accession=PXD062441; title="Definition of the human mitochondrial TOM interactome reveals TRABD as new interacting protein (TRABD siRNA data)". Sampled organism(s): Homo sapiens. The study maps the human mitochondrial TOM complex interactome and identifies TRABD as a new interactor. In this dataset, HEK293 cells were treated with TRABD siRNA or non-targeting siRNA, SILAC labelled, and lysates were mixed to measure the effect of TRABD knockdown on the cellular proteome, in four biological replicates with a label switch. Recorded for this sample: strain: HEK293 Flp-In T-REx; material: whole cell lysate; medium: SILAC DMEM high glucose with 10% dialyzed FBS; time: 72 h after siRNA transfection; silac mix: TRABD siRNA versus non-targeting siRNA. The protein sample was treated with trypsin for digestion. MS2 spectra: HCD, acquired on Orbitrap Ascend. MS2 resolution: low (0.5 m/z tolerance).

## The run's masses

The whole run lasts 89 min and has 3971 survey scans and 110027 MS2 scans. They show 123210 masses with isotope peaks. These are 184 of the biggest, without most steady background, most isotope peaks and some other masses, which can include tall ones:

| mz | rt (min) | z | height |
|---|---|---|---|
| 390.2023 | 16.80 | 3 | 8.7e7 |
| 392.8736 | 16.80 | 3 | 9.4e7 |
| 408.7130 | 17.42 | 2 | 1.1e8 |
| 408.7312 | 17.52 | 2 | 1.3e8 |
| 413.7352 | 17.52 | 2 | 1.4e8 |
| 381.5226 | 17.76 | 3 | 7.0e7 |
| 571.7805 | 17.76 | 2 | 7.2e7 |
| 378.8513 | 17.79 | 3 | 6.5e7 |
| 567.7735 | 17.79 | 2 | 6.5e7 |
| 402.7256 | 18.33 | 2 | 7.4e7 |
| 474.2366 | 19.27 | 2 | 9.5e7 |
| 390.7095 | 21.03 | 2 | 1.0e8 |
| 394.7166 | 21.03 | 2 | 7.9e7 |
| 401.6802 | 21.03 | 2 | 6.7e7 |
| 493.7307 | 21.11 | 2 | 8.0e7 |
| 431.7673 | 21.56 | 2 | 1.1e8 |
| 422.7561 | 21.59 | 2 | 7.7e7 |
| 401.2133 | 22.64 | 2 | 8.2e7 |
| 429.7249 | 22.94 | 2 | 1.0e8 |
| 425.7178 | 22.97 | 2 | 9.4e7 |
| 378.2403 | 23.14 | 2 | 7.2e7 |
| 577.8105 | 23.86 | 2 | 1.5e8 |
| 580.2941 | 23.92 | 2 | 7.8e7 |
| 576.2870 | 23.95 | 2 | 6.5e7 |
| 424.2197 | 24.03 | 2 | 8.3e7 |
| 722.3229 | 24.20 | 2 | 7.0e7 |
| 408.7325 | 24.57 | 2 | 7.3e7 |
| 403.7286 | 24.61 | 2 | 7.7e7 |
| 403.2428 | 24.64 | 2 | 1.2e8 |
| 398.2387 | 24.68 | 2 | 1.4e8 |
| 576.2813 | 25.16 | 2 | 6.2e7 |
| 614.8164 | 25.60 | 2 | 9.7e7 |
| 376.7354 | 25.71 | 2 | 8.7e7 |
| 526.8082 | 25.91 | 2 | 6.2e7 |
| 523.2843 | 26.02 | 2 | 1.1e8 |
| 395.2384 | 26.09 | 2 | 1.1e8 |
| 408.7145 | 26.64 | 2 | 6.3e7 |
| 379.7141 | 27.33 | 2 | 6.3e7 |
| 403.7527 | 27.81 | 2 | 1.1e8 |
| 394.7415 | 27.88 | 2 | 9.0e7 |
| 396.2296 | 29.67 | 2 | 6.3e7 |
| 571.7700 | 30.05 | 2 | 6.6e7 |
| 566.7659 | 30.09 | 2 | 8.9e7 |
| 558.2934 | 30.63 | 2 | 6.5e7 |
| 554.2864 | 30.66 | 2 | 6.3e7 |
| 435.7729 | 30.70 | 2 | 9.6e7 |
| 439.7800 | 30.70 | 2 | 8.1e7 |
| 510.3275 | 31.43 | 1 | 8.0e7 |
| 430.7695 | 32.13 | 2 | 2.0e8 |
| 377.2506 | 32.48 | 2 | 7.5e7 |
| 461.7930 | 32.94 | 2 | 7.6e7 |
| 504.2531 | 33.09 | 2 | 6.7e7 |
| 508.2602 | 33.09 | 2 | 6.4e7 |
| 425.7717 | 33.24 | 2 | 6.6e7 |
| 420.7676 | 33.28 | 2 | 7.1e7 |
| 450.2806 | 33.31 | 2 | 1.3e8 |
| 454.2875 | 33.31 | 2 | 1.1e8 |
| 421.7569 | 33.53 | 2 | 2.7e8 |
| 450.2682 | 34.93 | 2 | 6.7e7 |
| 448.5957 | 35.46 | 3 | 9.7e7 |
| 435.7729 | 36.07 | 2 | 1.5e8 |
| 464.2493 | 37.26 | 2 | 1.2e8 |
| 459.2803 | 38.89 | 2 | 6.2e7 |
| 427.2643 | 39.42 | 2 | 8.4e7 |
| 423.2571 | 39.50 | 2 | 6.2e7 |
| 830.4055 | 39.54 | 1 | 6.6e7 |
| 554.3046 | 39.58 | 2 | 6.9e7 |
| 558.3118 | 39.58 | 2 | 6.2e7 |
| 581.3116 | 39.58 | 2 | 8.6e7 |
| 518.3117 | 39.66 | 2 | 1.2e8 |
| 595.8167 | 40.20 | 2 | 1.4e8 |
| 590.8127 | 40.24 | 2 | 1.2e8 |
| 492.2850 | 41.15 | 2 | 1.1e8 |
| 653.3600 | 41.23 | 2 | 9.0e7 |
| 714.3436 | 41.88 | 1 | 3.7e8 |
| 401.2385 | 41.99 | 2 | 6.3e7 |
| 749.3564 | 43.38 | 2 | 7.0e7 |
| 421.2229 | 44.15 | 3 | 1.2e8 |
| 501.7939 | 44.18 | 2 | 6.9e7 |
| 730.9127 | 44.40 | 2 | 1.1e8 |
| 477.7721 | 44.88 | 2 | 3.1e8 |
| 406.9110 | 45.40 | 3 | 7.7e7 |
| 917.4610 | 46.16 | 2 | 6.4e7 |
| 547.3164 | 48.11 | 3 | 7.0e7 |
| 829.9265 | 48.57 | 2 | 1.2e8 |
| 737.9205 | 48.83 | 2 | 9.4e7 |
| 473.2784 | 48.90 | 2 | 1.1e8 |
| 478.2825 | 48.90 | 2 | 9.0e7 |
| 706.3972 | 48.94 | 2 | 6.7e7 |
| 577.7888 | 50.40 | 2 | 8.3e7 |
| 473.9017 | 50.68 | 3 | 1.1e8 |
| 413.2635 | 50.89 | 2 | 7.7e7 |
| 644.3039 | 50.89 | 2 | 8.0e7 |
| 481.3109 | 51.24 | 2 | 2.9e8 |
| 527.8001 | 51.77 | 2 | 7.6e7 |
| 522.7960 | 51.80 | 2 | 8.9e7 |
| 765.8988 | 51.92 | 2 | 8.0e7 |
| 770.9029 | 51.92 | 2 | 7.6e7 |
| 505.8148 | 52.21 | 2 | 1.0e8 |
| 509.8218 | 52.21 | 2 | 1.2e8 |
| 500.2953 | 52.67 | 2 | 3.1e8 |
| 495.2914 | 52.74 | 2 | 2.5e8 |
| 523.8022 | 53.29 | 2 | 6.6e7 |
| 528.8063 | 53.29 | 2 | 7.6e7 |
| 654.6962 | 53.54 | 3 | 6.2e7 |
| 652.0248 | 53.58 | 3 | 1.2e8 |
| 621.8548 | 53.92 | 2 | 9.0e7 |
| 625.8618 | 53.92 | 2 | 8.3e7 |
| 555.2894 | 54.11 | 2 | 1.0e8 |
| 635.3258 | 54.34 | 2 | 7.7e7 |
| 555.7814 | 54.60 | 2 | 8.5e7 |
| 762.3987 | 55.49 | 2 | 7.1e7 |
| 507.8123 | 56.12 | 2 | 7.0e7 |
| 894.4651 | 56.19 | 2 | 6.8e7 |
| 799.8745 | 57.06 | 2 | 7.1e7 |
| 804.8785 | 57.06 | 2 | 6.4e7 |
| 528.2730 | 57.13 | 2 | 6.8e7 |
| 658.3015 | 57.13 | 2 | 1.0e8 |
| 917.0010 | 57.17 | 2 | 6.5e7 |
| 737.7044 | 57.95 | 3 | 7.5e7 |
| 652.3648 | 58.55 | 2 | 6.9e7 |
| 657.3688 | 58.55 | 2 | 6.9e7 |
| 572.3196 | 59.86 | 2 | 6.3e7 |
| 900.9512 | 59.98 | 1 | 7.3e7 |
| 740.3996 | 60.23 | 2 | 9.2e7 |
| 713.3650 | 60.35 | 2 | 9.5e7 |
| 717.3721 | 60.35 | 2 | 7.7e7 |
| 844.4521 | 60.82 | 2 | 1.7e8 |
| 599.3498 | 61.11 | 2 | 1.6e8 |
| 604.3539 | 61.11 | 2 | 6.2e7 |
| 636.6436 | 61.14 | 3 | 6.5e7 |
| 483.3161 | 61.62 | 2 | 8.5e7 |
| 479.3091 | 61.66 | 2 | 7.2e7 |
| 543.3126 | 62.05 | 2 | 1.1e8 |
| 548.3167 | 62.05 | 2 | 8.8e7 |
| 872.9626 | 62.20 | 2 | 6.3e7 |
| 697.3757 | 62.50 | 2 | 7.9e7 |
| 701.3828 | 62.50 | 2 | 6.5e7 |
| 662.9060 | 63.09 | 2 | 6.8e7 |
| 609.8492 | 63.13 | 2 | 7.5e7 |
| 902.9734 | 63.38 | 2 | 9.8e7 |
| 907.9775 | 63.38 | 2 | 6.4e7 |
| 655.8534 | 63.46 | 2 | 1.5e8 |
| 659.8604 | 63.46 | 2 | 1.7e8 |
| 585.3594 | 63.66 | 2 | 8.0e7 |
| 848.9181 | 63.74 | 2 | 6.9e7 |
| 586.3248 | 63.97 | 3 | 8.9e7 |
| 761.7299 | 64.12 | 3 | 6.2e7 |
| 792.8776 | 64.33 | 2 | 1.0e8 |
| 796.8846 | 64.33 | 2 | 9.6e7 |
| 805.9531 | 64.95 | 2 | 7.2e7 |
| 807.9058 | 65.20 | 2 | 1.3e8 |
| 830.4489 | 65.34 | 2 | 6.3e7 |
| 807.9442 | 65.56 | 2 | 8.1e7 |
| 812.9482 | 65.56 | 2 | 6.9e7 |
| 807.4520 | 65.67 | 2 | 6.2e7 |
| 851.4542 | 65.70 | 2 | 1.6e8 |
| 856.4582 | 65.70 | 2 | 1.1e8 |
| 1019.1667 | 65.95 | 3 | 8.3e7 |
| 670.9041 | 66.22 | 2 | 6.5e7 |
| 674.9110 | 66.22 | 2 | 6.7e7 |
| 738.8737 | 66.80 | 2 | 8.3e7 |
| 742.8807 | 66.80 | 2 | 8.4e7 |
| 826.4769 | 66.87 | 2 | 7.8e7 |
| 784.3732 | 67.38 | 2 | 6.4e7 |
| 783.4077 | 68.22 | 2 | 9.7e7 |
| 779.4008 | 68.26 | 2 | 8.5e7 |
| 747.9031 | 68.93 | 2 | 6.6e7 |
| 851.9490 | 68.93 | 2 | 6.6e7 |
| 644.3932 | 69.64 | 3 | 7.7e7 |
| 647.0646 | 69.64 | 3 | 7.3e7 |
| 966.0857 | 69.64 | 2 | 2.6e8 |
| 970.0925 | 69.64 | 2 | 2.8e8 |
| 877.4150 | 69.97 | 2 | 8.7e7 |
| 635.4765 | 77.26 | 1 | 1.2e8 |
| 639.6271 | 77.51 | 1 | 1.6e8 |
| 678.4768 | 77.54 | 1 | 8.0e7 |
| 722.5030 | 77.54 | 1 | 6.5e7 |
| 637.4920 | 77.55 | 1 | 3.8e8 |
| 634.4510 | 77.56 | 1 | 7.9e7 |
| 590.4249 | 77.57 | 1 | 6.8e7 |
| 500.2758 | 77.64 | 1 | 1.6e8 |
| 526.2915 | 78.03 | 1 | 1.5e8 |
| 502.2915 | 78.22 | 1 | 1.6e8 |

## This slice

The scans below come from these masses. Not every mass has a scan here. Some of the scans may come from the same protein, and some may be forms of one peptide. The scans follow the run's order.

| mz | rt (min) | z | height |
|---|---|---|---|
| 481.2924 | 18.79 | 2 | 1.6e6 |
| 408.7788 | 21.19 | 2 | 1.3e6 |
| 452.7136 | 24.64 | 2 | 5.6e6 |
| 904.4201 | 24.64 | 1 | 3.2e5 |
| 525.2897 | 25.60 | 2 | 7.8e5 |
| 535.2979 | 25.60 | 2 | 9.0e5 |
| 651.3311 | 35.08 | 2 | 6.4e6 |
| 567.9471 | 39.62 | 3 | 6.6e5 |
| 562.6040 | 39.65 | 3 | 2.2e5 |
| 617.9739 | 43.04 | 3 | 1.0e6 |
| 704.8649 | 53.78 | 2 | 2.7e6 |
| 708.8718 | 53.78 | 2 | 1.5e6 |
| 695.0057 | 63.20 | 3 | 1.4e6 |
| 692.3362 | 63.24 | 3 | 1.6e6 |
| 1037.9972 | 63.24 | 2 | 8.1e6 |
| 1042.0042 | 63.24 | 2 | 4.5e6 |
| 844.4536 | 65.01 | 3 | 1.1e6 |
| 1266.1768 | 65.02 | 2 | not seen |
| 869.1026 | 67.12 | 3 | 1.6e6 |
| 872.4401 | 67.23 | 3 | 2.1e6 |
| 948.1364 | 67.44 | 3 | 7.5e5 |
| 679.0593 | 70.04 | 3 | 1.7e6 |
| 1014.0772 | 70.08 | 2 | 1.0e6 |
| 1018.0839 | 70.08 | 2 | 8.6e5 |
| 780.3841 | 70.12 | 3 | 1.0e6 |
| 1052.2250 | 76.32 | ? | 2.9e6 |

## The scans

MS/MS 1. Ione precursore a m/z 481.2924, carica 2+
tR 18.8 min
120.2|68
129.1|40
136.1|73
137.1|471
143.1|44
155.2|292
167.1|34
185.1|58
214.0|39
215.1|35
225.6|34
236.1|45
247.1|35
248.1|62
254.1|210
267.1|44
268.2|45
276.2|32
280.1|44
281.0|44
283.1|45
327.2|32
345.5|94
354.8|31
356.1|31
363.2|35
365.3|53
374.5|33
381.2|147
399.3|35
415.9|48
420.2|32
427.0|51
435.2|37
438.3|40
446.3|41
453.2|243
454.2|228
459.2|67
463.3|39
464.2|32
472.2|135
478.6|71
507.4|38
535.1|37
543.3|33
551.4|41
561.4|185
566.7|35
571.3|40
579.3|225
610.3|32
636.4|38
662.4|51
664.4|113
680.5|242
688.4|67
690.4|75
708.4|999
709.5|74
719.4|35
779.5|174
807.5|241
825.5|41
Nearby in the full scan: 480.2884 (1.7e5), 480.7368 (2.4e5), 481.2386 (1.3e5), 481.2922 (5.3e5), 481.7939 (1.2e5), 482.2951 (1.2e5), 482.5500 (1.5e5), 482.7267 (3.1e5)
What it could be:
  R[+10.0083]LTPTEVK[+8.0142] | very high, 99%
Source protein: Proteasome subunit alpha type-2 (PSMA2, P25787)
Annotation: 708.4 b6; 137.1 y1-H2O; 155.2 y1; 680.5 a6; 807.5 b7; 579.3 b5; 254.1 y2; 561.4 b5-H2O; 779.5 a7; 381.2 b3; 472.2 parent-H2O²⁺; 664.4 y6-H2O; 690.4 b6-H2O; 709.5 b6 13C; 365.3 y3-H2O; 363.2 b3-H2O

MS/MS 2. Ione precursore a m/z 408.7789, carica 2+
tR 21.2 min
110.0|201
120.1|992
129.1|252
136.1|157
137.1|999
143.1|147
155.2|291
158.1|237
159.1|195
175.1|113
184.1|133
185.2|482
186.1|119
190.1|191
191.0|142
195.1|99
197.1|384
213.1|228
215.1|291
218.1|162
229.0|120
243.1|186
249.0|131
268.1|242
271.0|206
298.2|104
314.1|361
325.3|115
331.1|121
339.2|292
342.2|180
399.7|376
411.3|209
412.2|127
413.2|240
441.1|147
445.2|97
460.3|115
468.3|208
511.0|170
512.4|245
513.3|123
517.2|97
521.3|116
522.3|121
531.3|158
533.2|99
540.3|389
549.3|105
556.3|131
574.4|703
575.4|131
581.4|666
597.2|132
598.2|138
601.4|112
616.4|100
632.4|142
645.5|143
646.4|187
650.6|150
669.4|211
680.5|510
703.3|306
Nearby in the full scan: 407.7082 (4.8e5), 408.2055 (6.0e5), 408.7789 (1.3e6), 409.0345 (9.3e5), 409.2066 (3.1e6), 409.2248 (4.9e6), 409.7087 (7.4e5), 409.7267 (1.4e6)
What it could be:
  K[+8.0142]VLEALK[+8.0142] | very high, 99%
Source protein: Proliferating cell nuclear antigen (PCNA, P12004) (or a close relative)
Annotation: 137.1 y1-H2O; 581.4 y5; 680.5 y6; 399.7 parent-H2O²⁺; 339.2 y3; 155.2 y1; 268.1 y2; 468.3 y4; 218.1 b2-H2O; 531.3 b5-H2O; 460.3 b4-H2O; 549.3 b5

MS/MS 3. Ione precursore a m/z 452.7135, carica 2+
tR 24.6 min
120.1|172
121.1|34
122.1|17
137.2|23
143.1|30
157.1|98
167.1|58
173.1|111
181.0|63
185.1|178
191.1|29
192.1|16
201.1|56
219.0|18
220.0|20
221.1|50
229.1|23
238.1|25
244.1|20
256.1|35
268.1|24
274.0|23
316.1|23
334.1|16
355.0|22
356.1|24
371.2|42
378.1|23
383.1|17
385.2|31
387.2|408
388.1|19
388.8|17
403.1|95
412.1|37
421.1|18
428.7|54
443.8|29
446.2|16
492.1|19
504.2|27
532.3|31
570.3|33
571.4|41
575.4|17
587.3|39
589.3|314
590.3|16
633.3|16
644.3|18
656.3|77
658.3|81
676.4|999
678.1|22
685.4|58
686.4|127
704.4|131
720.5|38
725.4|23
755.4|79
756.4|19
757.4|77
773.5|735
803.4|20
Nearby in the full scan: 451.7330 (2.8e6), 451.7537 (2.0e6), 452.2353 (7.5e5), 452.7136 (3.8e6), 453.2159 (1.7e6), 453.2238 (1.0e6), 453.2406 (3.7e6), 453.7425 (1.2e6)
What it could be:
  MPSGEFAR[+10.0083] | very high, 99%
Source protein: Proliferating cell nuclear antigen (PCNA, P12004)
Annotation: 676.4 y6; 773.5 y7; 387.2 y7²⁺; 589.3 y5; 185.1 y1; 120.1 imm F; 403.1 y3; 658.3 y6-H2O; 755.4 y7-H2O; 201.1 a2; 571.4 y5-H2O; 720.5 b7; 256.1 y2; 532.3 y4; 385.2 y3-H2O; 316.1 b3; 229.1 b2; 590.3 y5 13C

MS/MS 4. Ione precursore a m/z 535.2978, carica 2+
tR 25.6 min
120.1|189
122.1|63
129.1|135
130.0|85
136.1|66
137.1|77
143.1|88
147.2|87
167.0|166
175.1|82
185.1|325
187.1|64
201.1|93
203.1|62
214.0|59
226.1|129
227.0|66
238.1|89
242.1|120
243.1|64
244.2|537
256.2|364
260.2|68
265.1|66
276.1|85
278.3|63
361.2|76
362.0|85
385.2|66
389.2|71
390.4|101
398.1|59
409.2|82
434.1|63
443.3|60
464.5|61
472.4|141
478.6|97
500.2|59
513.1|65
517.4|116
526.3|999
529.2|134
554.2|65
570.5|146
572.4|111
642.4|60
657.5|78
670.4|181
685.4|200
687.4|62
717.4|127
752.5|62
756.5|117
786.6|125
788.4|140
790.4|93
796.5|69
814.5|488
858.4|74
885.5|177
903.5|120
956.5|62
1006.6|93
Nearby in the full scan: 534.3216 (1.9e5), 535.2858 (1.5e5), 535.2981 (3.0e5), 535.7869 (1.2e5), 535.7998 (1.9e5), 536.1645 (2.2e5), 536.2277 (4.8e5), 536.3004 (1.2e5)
What it could be:
  R[+10.0083]IEYIEAR[+10.0083] | very high, 99%
Source protein: Protein BRICK1 (BRK1, Q8WUW1)
Annotation: 526.3 parent-H2O²⁺; 814.5 b6; 256.2 y2; 185.1 y1; 685.4 b5; 885.5 b7; 903.5 y7; 572.4 b4; 790.4 y6; 238.1 y2-H2O; 409.2 b3; 657.5 a5; 796.5 b6-H2O; 136.1 imm Y; 385.2 y3; 554.2 b4-H2O

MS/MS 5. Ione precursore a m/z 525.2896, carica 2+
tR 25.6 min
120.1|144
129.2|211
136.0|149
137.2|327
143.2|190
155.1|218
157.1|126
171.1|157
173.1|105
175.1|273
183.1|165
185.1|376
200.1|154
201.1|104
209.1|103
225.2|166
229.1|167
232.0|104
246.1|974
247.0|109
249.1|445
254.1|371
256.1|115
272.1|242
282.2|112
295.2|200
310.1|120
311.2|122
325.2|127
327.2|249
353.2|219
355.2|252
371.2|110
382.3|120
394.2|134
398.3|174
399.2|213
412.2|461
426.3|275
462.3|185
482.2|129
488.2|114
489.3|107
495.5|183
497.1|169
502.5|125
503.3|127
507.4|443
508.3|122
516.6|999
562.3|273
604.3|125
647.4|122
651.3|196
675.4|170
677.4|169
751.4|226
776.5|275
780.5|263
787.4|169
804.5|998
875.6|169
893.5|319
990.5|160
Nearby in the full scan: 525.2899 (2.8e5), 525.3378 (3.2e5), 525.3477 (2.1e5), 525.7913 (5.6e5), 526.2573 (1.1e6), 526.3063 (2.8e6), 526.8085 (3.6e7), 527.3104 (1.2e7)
What it could be:
  RIEYIEAR | very high, 99%
Source protein: Protein BRICK1 (BRK1, Q8WUW1)
Annotation: 516.6 parent-H2O²⁺; 804.5 b6; 246.1 y2; 893.5 y7; 562.3 b4; 175.1 y1; 780.5 y6; 399.2 b3; 129.2 a1; 651.3 y5; 675.4 b5; 787.4 b6-NH3; 229.1 y2-NH3; 136.0 imm Y; 157.1 y1-H2O; 647.4 a5; 488.2 y4; 371.2 a3

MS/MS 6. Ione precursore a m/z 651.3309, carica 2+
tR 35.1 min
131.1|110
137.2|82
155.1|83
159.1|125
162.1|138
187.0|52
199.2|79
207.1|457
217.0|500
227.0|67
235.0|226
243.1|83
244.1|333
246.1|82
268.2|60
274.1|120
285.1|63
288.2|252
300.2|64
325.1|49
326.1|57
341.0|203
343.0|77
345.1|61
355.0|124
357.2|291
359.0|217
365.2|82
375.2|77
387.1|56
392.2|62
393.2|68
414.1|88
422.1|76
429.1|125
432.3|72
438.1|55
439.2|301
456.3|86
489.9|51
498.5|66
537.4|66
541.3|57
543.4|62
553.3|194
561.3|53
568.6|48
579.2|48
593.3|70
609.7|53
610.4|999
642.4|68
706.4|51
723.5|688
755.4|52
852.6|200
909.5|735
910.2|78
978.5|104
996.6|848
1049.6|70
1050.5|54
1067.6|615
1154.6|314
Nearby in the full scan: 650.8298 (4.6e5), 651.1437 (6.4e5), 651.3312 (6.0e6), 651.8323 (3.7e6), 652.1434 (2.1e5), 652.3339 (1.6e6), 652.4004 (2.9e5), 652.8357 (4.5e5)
What it could be:
  FSASGELGNGNIK[+8.0142] | very high, 99%
Source protein: Proliferating cell nuclear antigen (PCNA, P12004)
Annotation: 610.4 y6; 996.6 y10; 909.5 y9; 723.5 y7; 1067.6 y11; 207.1 a2; 1154.6 y12; 439.2 y4; 288.2 b3-H2O; 235.0 b2; 852.6 y8; 553.3 y5; 978.5 y10-H2O; 155.1 y1; 137.2 y1-H2O; 365.2 a4; 375.2 b4-H2O; 432.3 b5-H2O; 593.3 y6-NH3; 1049.6 y11-H2O; 642.4 parent-H2O²⁺; 393.2 b4; 268.2 y2; 561.3 b6-H2O; 706.4 y7-NH3; 579.2 b6

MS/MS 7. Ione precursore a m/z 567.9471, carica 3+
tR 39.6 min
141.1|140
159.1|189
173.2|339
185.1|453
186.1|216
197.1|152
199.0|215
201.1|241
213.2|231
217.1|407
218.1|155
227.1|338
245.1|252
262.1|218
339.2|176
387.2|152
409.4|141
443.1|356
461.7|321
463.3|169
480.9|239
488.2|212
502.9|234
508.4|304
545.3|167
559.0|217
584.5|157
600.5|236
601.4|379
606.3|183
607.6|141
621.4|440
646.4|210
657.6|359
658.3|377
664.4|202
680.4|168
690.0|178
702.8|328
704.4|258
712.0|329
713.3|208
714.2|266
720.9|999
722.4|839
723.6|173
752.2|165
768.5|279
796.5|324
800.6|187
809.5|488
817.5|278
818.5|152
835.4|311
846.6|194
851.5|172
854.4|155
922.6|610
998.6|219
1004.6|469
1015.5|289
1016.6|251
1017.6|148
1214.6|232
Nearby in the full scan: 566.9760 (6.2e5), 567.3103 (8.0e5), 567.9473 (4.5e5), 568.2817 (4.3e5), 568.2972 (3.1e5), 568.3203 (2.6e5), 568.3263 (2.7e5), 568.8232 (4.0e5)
What it could be:
  FNPETDYLTGTDGK[+8.0142]K[+8.0142] | very high, 99%
Source protein: Aconitate hydratase, mitochondrial (ACO2, Q99798)
Annotation: 720.9 y13²⁺; 722.4 y7; 621.4 y6; 835.4 y8; 704.4 b6; 1214.6 y11; 998.6 y9; 262.1 b2; 488.2 b4; 723.6 y7 13C; 463.3 y4; 409.4 y8-H2O²⁺

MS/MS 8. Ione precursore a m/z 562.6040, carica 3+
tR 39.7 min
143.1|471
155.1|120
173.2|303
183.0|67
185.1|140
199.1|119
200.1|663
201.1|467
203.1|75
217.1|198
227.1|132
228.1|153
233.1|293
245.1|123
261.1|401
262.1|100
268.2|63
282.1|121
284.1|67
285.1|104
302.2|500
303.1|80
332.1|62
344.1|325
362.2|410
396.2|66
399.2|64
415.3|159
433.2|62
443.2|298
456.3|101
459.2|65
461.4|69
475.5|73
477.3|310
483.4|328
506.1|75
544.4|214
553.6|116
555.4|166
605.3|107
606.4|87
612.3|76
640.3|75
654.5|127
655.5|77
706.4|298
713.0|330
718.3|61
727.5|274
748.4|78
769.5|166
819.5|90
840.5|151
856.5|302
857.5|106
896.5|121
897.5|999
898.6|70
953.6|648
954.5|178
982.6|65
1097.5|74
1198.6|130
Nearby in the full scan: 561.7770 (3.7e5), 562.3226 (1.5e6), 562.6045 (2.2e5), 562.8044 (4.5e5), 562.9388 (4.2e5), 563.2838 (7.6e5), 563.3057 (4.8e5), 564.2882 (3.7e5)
Relative to scan 7, the neutral mass is about 16.03 Da lighter. Shifted by that mass, divided by the ion's charge: scan 7's y6 to 605.3, y8 to 819.5, y9 to 982.6, y11 to 1198.6, y13²⁺ to 713.0.
What it could be:
  FNPETDYLTGTDGKK | high, 90%
Source protein: Aconitate hydratase, mitochondrial (ACO2, Q99798)
Annotation: 713.0 y13²⁺; 706.4 y7 or b13²⁺; 1198.6 y11; 245.1 b2-NH3; 605.3 y6; 819.5 y8; 1097.5 y10; 982.6 y9; 332.1 y3

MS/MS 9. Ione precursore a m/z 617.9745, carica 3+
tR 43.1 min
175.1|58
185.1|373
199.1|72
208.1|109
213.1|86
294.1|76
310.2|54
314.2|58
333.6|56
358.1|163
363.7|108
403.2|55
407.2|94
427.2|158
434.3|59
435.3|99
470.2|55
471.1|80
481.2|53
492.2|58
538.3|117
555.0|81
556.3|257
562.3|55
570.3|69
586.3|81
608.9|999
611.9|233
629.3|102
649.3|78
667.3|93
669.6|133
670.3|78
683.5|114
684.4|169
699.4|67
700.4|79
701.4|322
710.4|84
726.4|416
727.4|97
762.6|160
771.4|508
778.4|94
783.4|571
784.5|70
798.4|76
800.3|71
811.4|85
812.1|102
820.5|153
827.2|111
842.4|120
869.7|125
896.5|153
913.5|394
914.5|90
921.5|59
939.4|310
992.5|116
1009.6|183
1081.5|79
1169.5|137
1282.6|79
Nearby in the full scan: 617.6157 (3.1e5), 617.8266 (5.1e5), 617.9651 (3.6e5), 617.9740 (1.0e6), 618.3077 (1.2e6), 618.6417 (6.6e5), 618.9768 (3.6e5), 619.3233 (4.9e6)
What it could be:
  IVYGHLDDPASQEIER[+10.0083] | very high, 99%
Source protein: Aconitate hydratase, mitochondrial (ACO2, Q99798)
Annotation: 771.4 y6; 913.5 b8; 185.1 y1; 701.4 y12-H2O²⁺; 939.4 y8; 556.3 y4; 684.4 y5; 427.2 y3; 820.5 y14²⁺; 1169.5 y10; 869.7 y15²⁺; 842.4 y7; 538.3 y4-H2O; 992.5 b9-H2O; 683.5 b6; 667.3 y5-NH3; 914.5 b8 13C; 213.1 b2; 811.4 y14-H2O²⁺; 710.4 y12²⁺; 1081.5 b10; 1282.6 y11; 649.3 b12²⁺; 798.4 b7; 570.3 b5; 921.5 y8-H2O; 314.2 y2; 470.2 y8²⁺

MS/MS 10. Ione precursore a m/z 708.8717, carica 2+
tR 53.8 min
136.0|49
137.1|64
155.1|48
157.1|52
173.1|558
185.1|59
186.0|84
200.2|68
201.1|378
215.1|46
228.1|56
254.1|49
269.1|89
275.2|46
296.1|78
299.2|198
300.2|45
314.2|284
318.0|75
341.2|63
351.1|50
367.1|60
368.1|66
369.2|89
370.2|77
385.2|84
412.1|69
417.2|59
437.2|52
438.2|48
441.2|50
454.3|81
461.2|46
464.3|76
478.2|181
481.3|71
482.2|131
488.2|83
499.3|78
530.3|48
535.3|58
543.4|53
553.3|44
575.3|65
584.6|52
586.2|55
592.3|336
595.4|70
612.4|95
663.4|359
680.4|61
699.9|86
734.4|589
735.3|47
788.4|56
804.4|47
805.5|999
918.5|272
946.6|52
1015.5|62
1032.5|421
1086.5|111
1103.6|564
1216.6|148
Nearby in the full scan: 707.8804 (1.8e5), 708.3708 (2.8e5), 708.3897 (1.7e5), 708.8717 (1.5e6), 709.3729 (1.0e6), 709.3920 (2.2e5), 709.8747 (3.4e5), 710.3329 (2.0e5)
What it could be:
  SLIANLAAANC[+57.0215]YK[+8.0142] | very high, 99%
Source protein: Adenosine kinase (ADK, P55263)
Annotation: 805.5 y7; 734.4 y6; 1103.6 y10; 173.1 a2; 1032.5 y9; 201.1 b2; 663.4 y5; 592.3 y4; 314.2 b3; 918.5 y8; 478.2 y3; 1216.6 y11; 482.2 b5-NH3; 1086.5 y10-NH3; 612.4 b6; 699.9 parent-H2O²⁺; 385.2 b4; 499.3 b5; 481.3 b5-H2O; 595.4 b6-NH3; 575.3 y4-NH3; 137.1 y1-H2O; 1015.5 y9-NH3; 788.4 y7-NH3; 136.0 imm Y; 155.1 y1; 735.3 y6 13C; 461.2 y3-NH3

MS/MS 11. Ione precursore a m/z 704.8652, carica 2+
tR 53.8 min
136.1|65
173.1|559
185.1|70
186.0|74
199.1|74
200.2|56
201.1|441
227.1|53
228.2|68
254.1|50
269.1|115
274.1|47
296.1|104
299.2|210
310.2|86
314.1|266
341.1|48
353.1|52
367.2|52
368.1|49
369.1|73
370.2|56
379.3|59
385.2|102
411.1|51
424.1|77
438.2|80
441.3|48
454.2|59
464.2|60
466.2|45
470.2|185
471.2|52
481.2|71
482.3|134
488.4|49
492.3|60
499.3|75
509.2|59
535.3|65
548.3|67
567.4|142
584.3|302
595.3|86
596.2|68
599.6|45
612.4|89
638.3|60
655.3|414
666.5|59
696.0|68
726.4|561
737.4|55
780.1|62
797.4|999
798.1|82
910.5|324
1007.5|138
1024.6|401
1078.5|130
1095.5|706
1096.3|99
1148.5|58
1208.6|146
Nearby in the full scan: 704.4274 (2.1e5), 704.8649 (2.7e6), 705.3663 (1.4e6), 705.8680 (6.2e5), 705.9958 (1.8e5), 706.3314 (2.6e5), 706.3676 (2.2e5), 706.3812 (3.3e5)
Compared with scan 10, this peptide measures about 8.01 Da lighter. The peaks in common include scan 10's b2, b3, b4, b5 and b6. Moved by the same mass: that scan's y3 to 470.2, y4 to 584.3, y5 to 655.3, y6 to 726.4, y7 to 797.4.
What it could be:
  SLIANLAAANC[+57.0215]YK | very high, 99%
Source protein: Adenosine kinase (ADK, P55263)
Annotation: 797.4 y7; 1095.5 y10; 726.4 y6; 173.1 a2; 201.1 b2; 655.3 y5; 1024.6 y9; 910.5 y8; 584.3 y4; 314.1 b3; 470.2 y3; 1208.6 y11; 1007.5 y9-NH3; 482.3 b5-NH3; 1078.5 y10-NH3; 296.1 b3-H2O; 385.2 b4; 612.4 b6; 310.2 y2; 595.3 b6-NH3; 499.3 b5; 481.2 b5-H2O; 696.0 parent-H2O²⁺; 548.3 y10²⁺; 136.1 imm Y; 638.3 y5-NH3; 666.5 b7-NH3; 737.4 b8-NH3; 367.2 b4-H2O

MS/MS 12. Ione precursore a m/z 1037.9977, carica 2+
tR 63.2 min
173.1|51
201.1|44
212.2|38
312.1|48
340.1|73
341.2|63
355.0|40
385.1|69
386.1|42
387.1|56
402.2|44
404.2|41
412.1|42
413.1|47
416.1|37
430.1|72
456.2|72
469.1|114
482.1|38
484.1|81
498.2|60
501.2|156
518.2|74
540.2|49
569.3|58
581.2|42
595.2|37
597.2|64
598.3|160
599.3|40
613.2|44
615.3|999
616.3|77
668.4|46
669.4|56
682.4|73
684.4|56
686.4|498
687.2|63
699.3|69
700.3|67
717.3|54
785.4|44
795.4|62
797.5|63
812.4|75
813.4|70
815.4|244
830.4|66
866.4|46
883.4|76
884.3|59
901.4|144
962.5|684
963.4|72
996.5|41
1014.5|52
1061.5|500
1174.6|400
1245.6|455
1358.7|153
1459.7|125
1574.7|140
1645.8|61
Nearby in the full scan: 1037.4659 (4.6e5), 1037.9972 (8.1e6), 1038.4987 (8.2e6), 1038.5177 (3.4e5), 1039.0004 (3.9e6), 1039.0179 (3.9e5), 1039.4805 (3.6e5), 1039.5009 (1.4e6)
What it could be:
  AEDNADTLALVFEAPNQEK | very high, 99%
Source protein: Proliferating cell nuclear antigen (PCNA, P12004)
Annotation: 615.3 y5; 962.5 y8; 1061.5 y9; 686.4 y6; 1245.6 y11; 1174.6 y10; 815.4 y7; 598.3 y5-NH3 or b6-H2O; 501.2 b5; 1358.7 y12; 901.4 b9; 1574.7 y14; 1459.7 y13; 484.1 b5-NH3; 883.4 b9-H2O; 812.4 b8-H2O; 518.2 y4; 430.1 b4; 963.4 y8 13C; 699.3 b7-H2O; 830.4 b8; 597.2 y5-H2O; 797.5 y7-H2O; 687.2 y6 13C; 1645.8 y15; 669.4 y6-NH3; 387.1 y3-NH3; 717.3 b7; 1014.5 b10; 173.1 a2; 413.1 b4-NH3; 668.4 y6-H2O; 201.1 b2; 402.2 a4; 412.1 b4-H2O; 996.5 b10-H2O; 404.2 y3

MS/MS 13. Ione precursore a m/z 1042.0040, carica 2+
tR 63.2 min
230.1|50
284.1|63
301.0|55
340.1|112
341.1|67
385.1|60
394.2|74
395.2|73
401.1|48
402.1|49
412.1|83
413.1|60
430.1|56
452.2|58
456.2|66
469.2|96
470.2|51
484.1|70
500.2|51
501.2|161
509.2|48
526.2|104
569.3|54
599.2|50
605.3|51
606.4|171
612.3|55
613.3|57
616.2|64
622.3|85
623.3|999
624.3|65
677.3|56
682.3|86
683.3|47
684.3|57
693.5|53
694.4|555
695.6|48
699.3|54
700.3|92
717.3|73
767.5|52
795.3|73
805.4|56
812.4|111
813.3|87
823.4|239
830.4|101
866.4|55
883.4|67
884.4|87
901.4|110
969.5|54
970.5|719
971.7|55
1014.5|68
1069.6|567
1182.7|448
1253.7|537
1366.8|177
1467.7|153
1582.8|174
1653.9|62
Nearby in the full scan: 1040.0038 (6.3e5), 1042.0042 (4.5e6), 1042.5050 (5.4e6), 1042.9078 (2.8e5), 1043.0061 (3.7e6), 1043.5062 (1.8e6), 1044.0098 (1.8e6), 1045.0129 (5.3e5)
Relative to scan 12, this peptide measures about 8.01 Da heavier. Shared peaks include that scan's b4, b5, b7, b8, b9 and b10. Shifted by that mass: scan 12's y4 to 526.2, y5 to 623.3, y6 to 694.4, y7 to 823.4, y8 to 970.5.
What it could be:
  AEDNADTLALVFEAPNQEK[+8.0142] | very high, 99%
Source protein: Proliferating cell nuclear antigen (PCNA, P12004)
Annotation: 623.3 y5; 970.5 y8; 1069.6 y9; 694.4 y6; 1253.7 y11; 1182.7 y10; 823.4 y7; 1366.8 y12; 1582.8 y14; 606.4 y5-NH3; 501.2 b5; 1467.7 y13; 812.4 b8-H2O; 901.4 b9; 526.2 y4; 830.4 b8; 700.3 b7-NH3; 884.4 b9-NH3; 412.1 b4-H2O; 394.2 y3-H2O; 717.3 b7; 484.1 b5-NH3; 1014.5 b10; 883.4 b9-H2O; 624.3 y5 13C; 616.2 b6; 284.1 y2; 1653.9 y15; 677.3 y6-NH3; 430.1 b4; 805.4 y7-H2O; 971.7 y8 13C; 699.3 b7-H2O; 605.3 y5-H2O; 599.2 b6-NH3; 402.1 a4; 509.2 y4-NH3; 695.6 y6 13C

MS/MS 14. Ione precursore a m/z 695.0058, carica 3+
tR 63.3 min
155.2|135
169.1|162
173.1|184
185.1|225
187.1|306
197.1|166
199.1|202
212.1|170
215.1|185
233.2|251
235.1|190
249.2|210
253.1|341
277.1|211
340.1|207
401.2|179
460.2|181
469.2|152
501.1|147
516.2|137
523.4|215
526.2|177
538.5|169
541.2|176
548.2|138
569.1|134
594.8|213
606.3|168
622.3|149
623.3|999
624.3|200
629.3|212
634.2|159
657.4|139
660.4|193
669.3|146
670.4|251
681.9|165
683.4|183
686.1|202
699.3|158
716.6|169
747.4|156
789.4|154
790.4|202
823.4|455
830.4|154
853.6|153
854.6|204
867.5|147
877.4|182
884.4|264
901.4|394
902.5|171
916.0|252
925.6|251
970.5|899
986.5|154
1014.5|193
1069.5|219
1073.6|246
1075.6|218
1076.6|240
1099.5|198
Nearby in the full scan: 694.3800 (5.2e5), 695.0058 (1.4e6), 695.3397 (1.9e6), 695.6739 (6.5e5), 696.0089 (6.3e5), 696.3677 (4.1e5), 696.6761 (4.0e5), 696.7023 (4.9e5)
Same neutral mass as scan 13, in a different charge state and at about the same time. Recurring here: that scan's b8, b9, b10, y4, y5, y7, y8 and y9.
What it could be:
  AEDNADTLALVFEAPNQEK[+8.0142] | very high, 99%
Source protein: Proliferating cell nuclear antigen (PCNA, P12004)
Annotation: 623.3 y5; 970.5 y8; 823.4 y7; 901.4 b9; 884.4 y16²⁺ or b9-NH3; 1069.5 y9; 624.3 y5 13C; 1014.5 b10; 173.1 a2; 526.2 y4; 902.5 b9 13C; 606.3 y5-NH3; 699.3 b7-H2O; 830.4 b8; 155.2 y1

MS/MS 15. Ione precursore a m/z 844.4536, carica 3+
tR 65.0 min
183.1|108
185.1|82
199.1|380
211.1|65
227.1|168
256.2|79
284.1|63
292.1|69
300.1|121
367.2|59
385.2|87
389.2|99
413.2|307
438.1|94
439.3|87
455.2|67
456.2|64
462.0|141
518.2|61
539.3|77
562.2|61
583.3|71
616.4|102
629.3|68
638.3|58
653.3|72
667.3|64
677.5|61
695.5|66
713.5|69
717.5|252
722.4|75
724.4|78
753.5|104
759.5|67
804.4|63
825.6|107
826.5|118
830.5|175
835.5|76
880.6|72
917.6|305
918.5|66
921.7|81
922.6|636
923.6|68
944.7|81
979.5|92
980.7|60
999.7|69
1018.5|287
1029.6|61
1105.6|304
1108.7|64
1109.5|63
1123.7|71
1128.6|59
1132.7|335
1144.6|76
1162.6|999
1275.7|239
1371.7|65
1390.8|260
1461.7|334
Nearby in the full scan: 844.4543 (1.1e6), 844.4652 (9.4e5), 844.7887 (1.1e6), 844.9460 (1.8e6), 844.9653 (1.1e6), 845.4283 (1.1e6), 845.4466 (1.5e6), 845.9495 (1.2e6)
What it could be:
  LAQQYYLVYQEPIPTAQLVQR[+10.0083] | very high, 99%
Source protein: Proteasome subunit alpha type-2 (PSMA2, P25787)
Annotation: 922.6 y8; 1132.7 y10; 413.2 y7²⁺ or a4; 1018.5 y9-NH3; 462.0 y8²⁺; 826.5 y14²⁺; 825.6 y7; 979.5 b8; 185.1 y1 or b2; 724.4 y6; 653.3 y5; 880.6 b7; 923.6 y8 13C; 695.5 y12²⁺; 518.2 y9²⁺; 980.7 b8 13C

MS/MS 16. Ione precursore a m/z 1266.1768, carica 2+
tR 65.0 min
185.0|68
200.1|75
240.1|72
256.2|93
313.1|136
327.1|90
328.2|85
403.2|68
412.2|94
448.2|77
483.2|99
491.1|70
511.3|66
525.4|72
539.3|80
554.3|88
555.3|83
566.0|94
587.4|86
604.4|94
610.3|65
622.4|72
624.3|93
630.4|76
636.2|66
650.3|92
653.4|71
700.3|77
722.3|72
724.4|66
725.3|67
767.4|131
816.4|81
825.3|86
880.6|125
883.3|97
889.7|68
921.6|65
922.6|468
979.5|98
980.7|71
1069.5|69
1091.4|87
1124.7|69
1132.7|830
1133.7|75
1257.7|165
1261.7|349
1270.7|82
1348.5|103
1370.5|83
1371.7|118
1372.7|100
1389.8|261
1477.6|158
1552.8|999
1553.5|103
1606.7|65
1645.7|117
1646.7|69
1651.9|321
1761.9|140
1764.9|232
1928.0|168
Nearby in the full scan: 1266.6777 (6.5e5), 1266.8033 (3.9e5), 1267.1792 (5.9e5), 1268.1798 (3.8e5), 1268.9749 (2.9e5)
Same neutral mass as scan 15, at another charge and at about the same time. The peaks in common include scan 15's b7, b8, y5, y6, y7, y8 and y10.
What it could be:
  LAQQYYLVYQEPIPTAQLVQR[+10.0083] | very high, 99%
Source protein: Proteasome subunit alpha type-2 (PSMA2, P25787)
Annotation: 1552.8 y13; 1132.7 y10; 922.6 y8; 1261.7 y11; 1651.9 y14; 1389.8 y12; 1764.9 y15; 1928.0 y16; 313.1 y2 or b3; 767.4 b6; 880.6 b7; 1371.7 a11 or y12-H2O; 979.5 b8; 883.3 y15²⁺; 604.4 b5; 412.2 y3; 587.4 b5-NH3; 825.3 y7; 1270.7 b10; 1133.7 y10 13C; 622.4 y11-H2O²⁺; 525.4 y4; 653.4 y5; 980.7 b8 13C; 1124.7 b9-H2O; 724.4 y6

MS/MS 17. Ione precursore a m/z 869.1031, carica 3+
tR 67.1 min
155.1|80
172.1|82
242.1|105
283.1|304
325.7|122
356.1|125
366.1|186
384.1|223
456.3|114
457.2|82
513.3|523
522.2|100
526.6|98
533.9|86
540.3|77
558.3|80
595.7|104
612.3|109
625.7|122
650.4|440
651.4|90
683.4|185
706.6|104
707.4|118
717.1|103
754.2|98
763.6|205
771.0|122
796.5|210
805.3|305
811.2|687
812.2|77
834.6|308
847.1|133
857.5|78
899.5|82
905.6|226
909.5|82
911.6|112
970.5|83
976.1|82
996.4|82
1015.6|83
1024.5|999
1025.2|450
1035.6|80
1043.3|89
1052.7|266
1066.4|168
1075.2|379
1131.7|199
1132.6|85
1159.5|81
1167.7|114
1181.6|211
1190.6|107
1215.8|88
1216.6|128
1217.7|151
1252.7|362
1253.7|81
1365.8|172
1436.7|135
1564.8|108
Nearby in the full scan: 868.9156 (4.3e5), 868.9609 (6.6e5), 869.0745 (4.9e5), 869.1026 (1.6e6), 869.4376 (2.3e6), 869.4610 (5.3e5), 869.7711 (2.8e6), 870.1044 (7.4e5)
What it could be:
  SSPGQTPEEGAQALAEFAALHGPALR | very high, 99%
Source protein: Tubulin--tyrosine ligase-like protein 12 (TTLL12, Q14166)
Annotation: 1024.5 y20²⁺; 811.2 y24³⁺; 513.3 y5; 650.4 y6; 1075.2 y21²⁺; 1252.7 y12; 834.6 y8; 1052.7 y10; 905.6 y9; 1181.6 y11; 763.6 y7; 683.4 y13²⁺ or y20³⁺; 1365.8 y13; 1436.7 y14; 847.1 y17²⁺; 325.7 y6²⁺; 456.3 y4; 1167.7 y23²⁺; 911.6 y18²⁺; 1564.8 y15; 717.1 y21³⁺; 651.4 y6 13C; 1015.6 y20-H2O²⁺; 970.5 b10; 976.1 y19²⁺; 1159.5 b24²⁺; 1253.7 y12 13C; 1035.6 y10-NH3; 558.3 b6

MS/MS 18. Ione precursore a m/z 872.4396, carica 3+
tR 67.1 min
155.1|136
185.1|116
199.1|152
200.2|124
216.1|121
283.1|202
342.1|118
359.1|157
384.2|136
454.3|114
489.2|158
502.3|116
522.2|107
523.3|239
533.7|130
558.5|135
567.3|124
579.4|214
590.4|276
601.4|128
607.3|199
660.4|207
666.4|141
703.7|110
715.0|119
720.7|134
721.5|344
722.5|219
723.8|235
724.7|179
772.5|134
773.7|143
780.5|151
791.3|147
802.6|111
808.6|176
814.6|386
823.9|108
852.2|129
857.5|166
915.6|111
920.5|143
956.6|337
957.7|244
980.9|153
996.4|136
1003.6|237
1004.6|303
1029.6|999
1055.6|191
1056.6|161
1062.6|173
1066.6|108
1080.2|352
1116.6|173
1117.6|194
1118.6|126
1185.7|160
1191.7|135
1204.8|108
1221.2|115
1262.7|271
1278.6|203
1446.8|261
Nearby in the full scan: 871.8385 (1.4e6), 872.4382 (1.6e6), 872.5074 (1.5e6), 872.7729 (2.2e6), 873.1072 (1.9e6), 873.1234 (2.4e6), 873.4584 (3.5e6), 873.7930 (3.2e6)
Relative to scan 17, the neutral mass is about 10.01 Da heavier. Moved by the same mass: that scan's y5 to 523.3, y6 to 660.4, y9 to 915.6, y10 to 1062.6, y11 to 1191.7.
What it could be:
  SSPGQTPEEGAQALAEFAALHGPALR[+10.0083] | very high, 99%
Source protein: Tubulin--tyrosine ligase-like protein 12 (TTLL12, Q14166)
Annotation: 1029.6 y20²⁺; 814.6 y24³⁺ or y16-H2O²⁺; 1080.2 y21²⁺; 1262.7 y12; 1446.8 y14; 523.3 y5; 723.8 y14²⁺; 660.4 y6; 1062.6 y10; 980.9 y19²⁺; 1191.7 y11; 720.7 y21³⁺; 852.2 y17²⁺; 185.1 y1; 1221.2 y24²⁺; 915.6 y9; 1066.6 b22-H2O²⁺; 823.9 y16²⁺

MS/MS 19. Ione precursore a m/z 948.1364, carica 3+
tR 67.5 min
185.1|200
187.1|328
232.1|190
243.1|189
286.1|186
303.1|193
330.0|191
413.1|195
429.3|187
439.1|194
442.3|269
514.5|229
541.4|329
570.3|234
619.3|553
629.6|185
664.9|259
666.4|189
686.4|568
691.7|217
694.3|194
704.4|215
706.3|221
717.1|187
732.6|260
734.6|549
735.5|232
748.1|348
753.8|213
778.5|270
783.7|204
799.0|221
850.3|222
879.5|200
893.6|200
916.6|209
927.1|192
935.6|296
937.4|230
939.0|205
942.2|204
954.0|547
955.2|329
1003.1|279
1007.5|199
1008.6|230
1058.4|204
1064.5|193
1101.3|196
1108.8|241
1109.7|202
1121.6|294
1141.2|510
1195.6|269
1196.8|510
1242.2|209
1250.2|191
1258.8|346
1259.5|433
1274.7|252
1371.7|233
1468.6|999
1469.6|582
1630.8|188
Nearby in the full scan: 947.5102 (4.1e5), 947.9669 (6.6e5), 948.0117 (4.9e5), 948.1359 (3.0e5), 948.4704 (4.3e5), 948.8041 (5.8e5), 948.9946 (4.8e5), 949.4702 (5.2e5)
What it could be:
  AFTELFQVAC[+57.0215]AK[+8.0142]PPPLGLC[+57.0215]DYPSSR[+10.0083] | very high, 99%
Source protein: Tubulin--tyrosine ligase-like protein 12 (TTLL12, Q14166)
Annotation: 1468.6 y13; 1469.6 y13 13C; 686.4 y12²⁺; 619.3 y5; 734.6 y6 or y13²⁺; 954.0 y17²⁺; 1141.2 y20²⁺; 1274.7 y11; 1371.7 y12; 799.0 y21³⁺; 942.2 parent-H2O³⁺; 185.1 y1; 1007.5 y8 or b9; 1064.5 y9

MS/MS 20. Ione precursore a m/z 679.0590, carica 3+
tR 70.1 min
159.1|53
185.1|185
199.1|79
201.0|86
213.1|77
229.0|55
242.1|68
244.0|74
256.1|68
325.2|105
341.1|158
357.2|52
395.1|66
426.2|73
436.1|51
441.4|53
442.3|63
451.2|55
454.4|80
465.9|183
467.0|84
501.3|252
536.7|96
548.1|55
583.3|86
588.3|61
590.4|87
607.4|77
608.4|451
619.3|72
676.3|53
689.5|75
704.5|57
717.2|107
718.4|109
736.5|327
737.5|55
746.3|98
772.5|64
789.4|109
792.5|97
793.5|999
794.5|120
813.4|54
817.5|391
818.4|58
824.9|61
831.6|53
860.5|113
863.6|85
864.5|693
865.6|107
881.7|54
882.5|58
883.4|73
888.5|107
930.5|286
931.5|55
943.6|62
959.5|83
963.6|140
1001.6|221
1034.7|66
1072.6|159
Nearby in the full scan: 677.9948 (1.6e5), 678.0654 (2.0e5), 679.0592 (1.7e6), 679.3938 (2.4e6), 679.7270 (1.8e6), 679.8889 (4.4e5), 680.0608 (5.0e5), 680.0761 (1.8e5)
What it could be:
  LVQIEYALAAVAGGAPSVGIK[+8.0142] | very high, 99%
Source protein: Proteasome subunit alpha type-2 (PSMA2, P25787)
Annotation: 793.5 y9; 864.5 y10; 608.4 y6; 817.5 b7; 736.5 y8; 930.5 b8; 1001.6 b9; 465.9 b8²⁺; 1072.6 b10; 341.1 b3; 963.6 y11; 794.5 y9 13C; 789.4 a7; 865.6 y10 13C; 325.2 y3; 746.3 b6; 536.7 b10²⁺; 590.4 y6-H2O; 583.3 b5; 454.4 b4; 213.1 b2; 1034.7 y12; 818.4 b7 13C; 737.5 y8 13C; 931.5 b8 13C

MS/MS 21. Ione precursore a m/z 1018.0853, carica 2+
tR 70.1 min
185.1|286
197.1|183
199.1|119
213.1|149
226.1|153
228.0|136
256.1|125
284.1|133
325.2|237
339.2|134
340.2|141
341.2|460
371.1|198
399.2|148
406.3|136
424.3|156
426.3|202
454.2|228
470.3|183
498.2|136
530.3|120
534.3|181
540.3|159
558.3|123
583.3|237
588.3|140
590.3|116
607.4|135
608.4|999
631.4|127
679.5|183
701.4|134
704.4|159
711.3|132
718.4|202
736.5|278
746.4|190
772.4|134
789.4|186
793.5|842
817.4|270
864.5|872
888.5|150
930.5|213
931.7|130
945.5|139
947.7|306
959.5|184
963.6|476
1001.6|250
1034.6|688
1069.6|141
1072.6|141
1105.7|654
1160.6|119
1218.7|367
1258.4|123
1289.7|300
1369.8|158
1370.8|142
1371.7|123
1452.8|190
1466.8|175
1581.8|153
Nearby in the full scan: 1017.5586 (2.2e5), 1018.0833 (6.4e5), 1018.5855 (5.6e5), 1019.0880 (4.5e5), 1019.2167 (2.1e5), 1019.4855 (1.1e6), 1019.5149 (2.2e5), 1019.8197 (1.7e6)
Same neutral mass as scan 20, in a different charge state and at about the same time. The peaks in common include scan 20's b10, y3, y6, y8, y9, y10, y11 and y12.
What it could be:
  LVQIEYALAAVAGGAPSVGIK[+8.0142] | very high, 99%
Source protein: Proteasome subunit alpha type-2 (PSMA2, P25787)
Annotation: 608.4 y6; 864.5 y10; 793.5 y9; 1034.6 y12; 1105.7 y13; 963.6 y11; 341.2 b3; 1218.7 y14; 1289.7 y15; 185.1 a2; 736.5 y8; 817.4 b7; 1001.6 b9; 583.3 b5; 325.2 y3; 454.2 b4; 930.5 b8; 718.4 a6 or y8-H2O; 426.3 a4; 746.4 b6; 1452.8 y16; 789.4 a7; 679.5 y7; 424.3 y4; 1581.8 y17; 213.1 b2; 1072.6 b10; 945.5 y11-H2O; 406.3 y4-H2O; 931.7 b8 13C

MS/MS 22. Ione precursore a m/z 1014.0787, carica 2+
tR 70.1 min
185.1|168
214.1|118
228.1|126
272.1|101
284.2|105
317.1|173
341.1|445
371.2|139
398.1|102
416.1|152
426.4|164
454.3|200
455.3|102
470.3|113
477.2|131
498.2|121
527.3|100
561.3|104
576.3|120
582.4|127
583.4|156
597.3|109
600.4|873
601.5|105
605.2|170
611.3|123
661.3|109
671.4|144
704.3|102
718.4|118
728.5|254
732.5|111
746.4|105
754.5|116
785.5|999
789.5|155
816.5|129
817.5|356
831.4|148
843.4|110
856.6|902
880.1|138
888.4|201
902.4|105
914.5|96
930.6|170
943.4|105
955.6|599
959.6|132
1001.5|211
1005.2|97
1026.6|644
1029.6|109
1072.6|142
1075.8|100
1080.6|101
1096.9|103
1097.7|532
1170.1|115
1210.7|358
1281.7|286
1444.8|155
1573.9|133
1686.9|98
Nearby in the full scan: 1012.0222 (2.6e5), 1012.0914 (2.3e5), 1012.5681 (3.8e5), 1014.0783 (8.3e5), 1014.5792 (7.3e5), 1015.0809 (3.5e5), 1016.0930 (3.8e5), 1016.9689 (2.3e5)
Against scan 20, this peptide measures about 8.01 Da lighter. Shared peaks include scan 20's b3, b4, b5, b6, b7, b8, b9 and b10. Moved by the same mass: scan 20's y3 to 317.1, y6 to 600.4, y9 to 785.5, y10 to 856.6, y11 to 955.6.
What it could be:
  LVQIEYALAAVAGGAPSVGIK | very high, 99%
Source protein: Proteasome subunit alpha type-2 (PSMA2, P25787)
Annotation: 785.5 y9; 856.6 y10; 600.4 y6; 1026.6 y12; 955.6 y11; 1097.7 y13; 341.1 b3; 1210.7 y14; 817.5 b7; 1281.7 y15 or b13-H2O; 728.5 y8 or b6-H2O; 1001.5 b9; 454.3 b4; 317.1 y3; 930.6 b8; 185.1 a2; 426.4 a4; 583.4 b5; 1444.8 y16; 789.5 a7; 671.4 y7; 1072.6 b10; 1573.9 y17; 582.4 y6-H2O; 718.4 a6; 746.4 b6; 601.5 y6 13C; 1080.6 y13-NH3; 1686.9 y18; 1005.2 parent-H2O²⁺

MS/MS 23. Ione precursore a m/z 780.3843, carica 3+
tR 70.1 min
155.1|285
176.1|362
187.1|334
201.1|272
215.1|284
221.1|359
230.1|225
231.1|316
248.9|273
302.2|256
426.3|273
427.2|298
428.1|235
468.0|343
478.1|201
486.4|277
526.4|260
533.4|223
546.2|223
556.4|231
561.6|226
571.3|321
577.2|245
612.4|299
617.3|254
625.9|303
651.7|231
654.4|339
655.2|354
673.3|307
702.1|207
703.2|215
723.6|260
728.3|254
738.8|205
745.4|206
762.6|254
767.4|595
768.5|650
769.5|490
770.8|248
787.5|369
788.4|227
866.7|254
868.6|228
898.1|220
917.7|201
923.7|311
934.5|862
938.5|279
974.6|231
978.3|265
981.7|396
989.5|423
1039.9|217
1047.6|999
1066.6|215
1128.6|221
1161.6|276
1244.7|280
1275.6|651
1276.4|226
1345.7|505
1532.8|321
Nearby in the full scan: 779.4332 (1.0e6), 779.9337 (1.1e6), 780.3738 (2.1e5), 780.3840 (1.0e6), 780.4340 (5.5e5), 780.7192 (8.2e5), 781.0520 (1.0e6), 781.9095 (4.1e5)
What it could be:
  FTLTQSEADADILFNFSHFK[+8.0142] | very high, 99%
Source protein: Tubulin--tyrosine ligase-like protein 12 (TTLL12, Q14166)
Annotation: 1047.6 y8; 934.5 y7; 1275.6 y10; 989.5 y17²⁺; 787.5 y6; 221.1 a2; 468.0 y7²⁺; 1532.8 y13; 231.1 b2-H2O; 673.3 y5; 155.1 y1; 526.4 y4; 302.2 y2; 788.4 y6 13C

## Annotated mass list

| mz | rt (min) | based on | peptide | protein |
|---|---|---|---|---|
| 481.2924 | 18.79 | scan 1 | R[+10.0083]LTPTEVK[+8.0142] | PSMA2 |
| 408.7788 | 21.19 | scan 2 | K[+8.0142]VLEALK[+8.0142] | PCNA (or a close relative) |
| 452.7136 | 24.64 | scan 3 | MPSGEFAR[+10.0083] | PCNA |
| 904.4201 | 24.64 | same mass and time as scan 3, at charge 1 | MPSGEFAR[+10.0083] | PCNA |
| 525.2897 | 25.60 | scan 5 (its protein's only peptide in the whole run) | RIEYIEAR | BRK1 (rests on one peptide) |
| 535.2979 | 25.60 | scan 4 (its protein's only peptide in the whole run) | R[+10.0083]IEYIEAR[+10.0083] | BRK1 (rests on one peptide) |
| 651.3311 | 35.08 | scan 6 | FSASGELGNGNIK[+8.0142] | PCNA |
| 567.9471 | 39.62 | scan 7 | FNPETDYLTGTDGK[+8.0142]K[+8.0142] | ACO2 |
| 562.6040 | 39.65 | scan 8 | FNPETDYLTGTDGKK | ACO2 |
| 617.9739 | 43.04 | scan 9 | IVYGHLDDPASQEIER[+10.0083] | ACO2 |
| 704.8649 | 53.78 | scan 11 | SLIANLAAANC[+57.0215]YK | ADK |
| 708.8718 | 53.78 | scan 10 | SLIANLAAANC[+57.0215]YK[+8.0142] | ADK |
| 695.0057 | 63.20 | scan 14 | AEDNADTLALVFEAPNQEK[+8.0142] | PCNA |
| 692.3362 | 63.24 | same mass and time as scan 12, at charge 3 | AEDNADTLALVFEAPNQEK | PCNA |
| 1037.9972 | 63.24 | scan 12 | AEDNADTLALVFEAPNQEK | PCNA |
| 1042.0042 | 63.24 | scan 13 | AEDNADTLALVFEAPNQEK[+8.0142] | PCNA |
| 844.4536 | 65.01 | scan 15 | LAQQYYLVYQEPIPTAQLVQR[+10.0083] | PSMA2 |
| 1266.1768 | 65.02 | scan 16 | LAQQYYLVYQEPIPTAQLVQR[+10.0083] | PSMA2 |
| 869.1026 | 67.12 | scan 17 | SSPGQTPEEGAQALAEFAALHGPALR | TTLL12 |
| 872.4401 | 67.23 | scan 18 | SSPGQTPEEGAQALAEFAALHGPALR[+10.0083] | TTLL12 |
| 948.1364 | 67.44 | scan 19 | AFTELFQVAC[+57.0215]AK[+8.0142]PPPLGLC[+57.0215]DYPSSR[+10.0083] | TTLL12 |
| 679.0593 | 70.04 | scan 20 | LVQIEYALAAVAGGAPSVGIK[+8.0142] | PSMA2 |
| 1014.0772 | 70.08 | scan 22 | LVQIEYALAAVAGGAPSVGIK | PSMA2 |
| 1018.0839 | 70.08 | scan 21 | LVQIEYALAAVAGGAPSVGIK[+8.0142] | PSMA2 |
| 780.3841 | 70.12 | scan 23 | FTLTQSEADADILFNFSHFK[+8.0142] | TTLL12 |
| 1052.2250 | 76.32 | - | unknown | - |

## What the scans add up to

- Scans 1, 15, 16, 20, 21 and 22: 3 peptides of Proteasome subunit alpha type-2 (PSMA2, P25787). These scans cover residues 19-39, 93-113 and 220-227 of its 234 residues.
- Scans 2, 3, 6, 12, 13 and 14: 4 peptides of Proliferating cell nuclear antigen (PCNA, P12004). These scans cover residues 14-20, 92-110, 139-146 and 169-181 of its 261 residues. 1 of the peptides could also come from a close relative.
- Scans 7, 8 and 9: 2 peptides of Aconitate hydratase, mitochondrial (ACO2, Q99798). These scans cover residues 69-84 and 507-521 of its 780 residues.
- Scans 17, 18, 19 and 23: 3 peptides of Tubulin--tyrosine ligase-like protein 12 (TTLL12, Q14166). These scans cover residues 15-40, 323-342 and 554-578 of its 644 residues.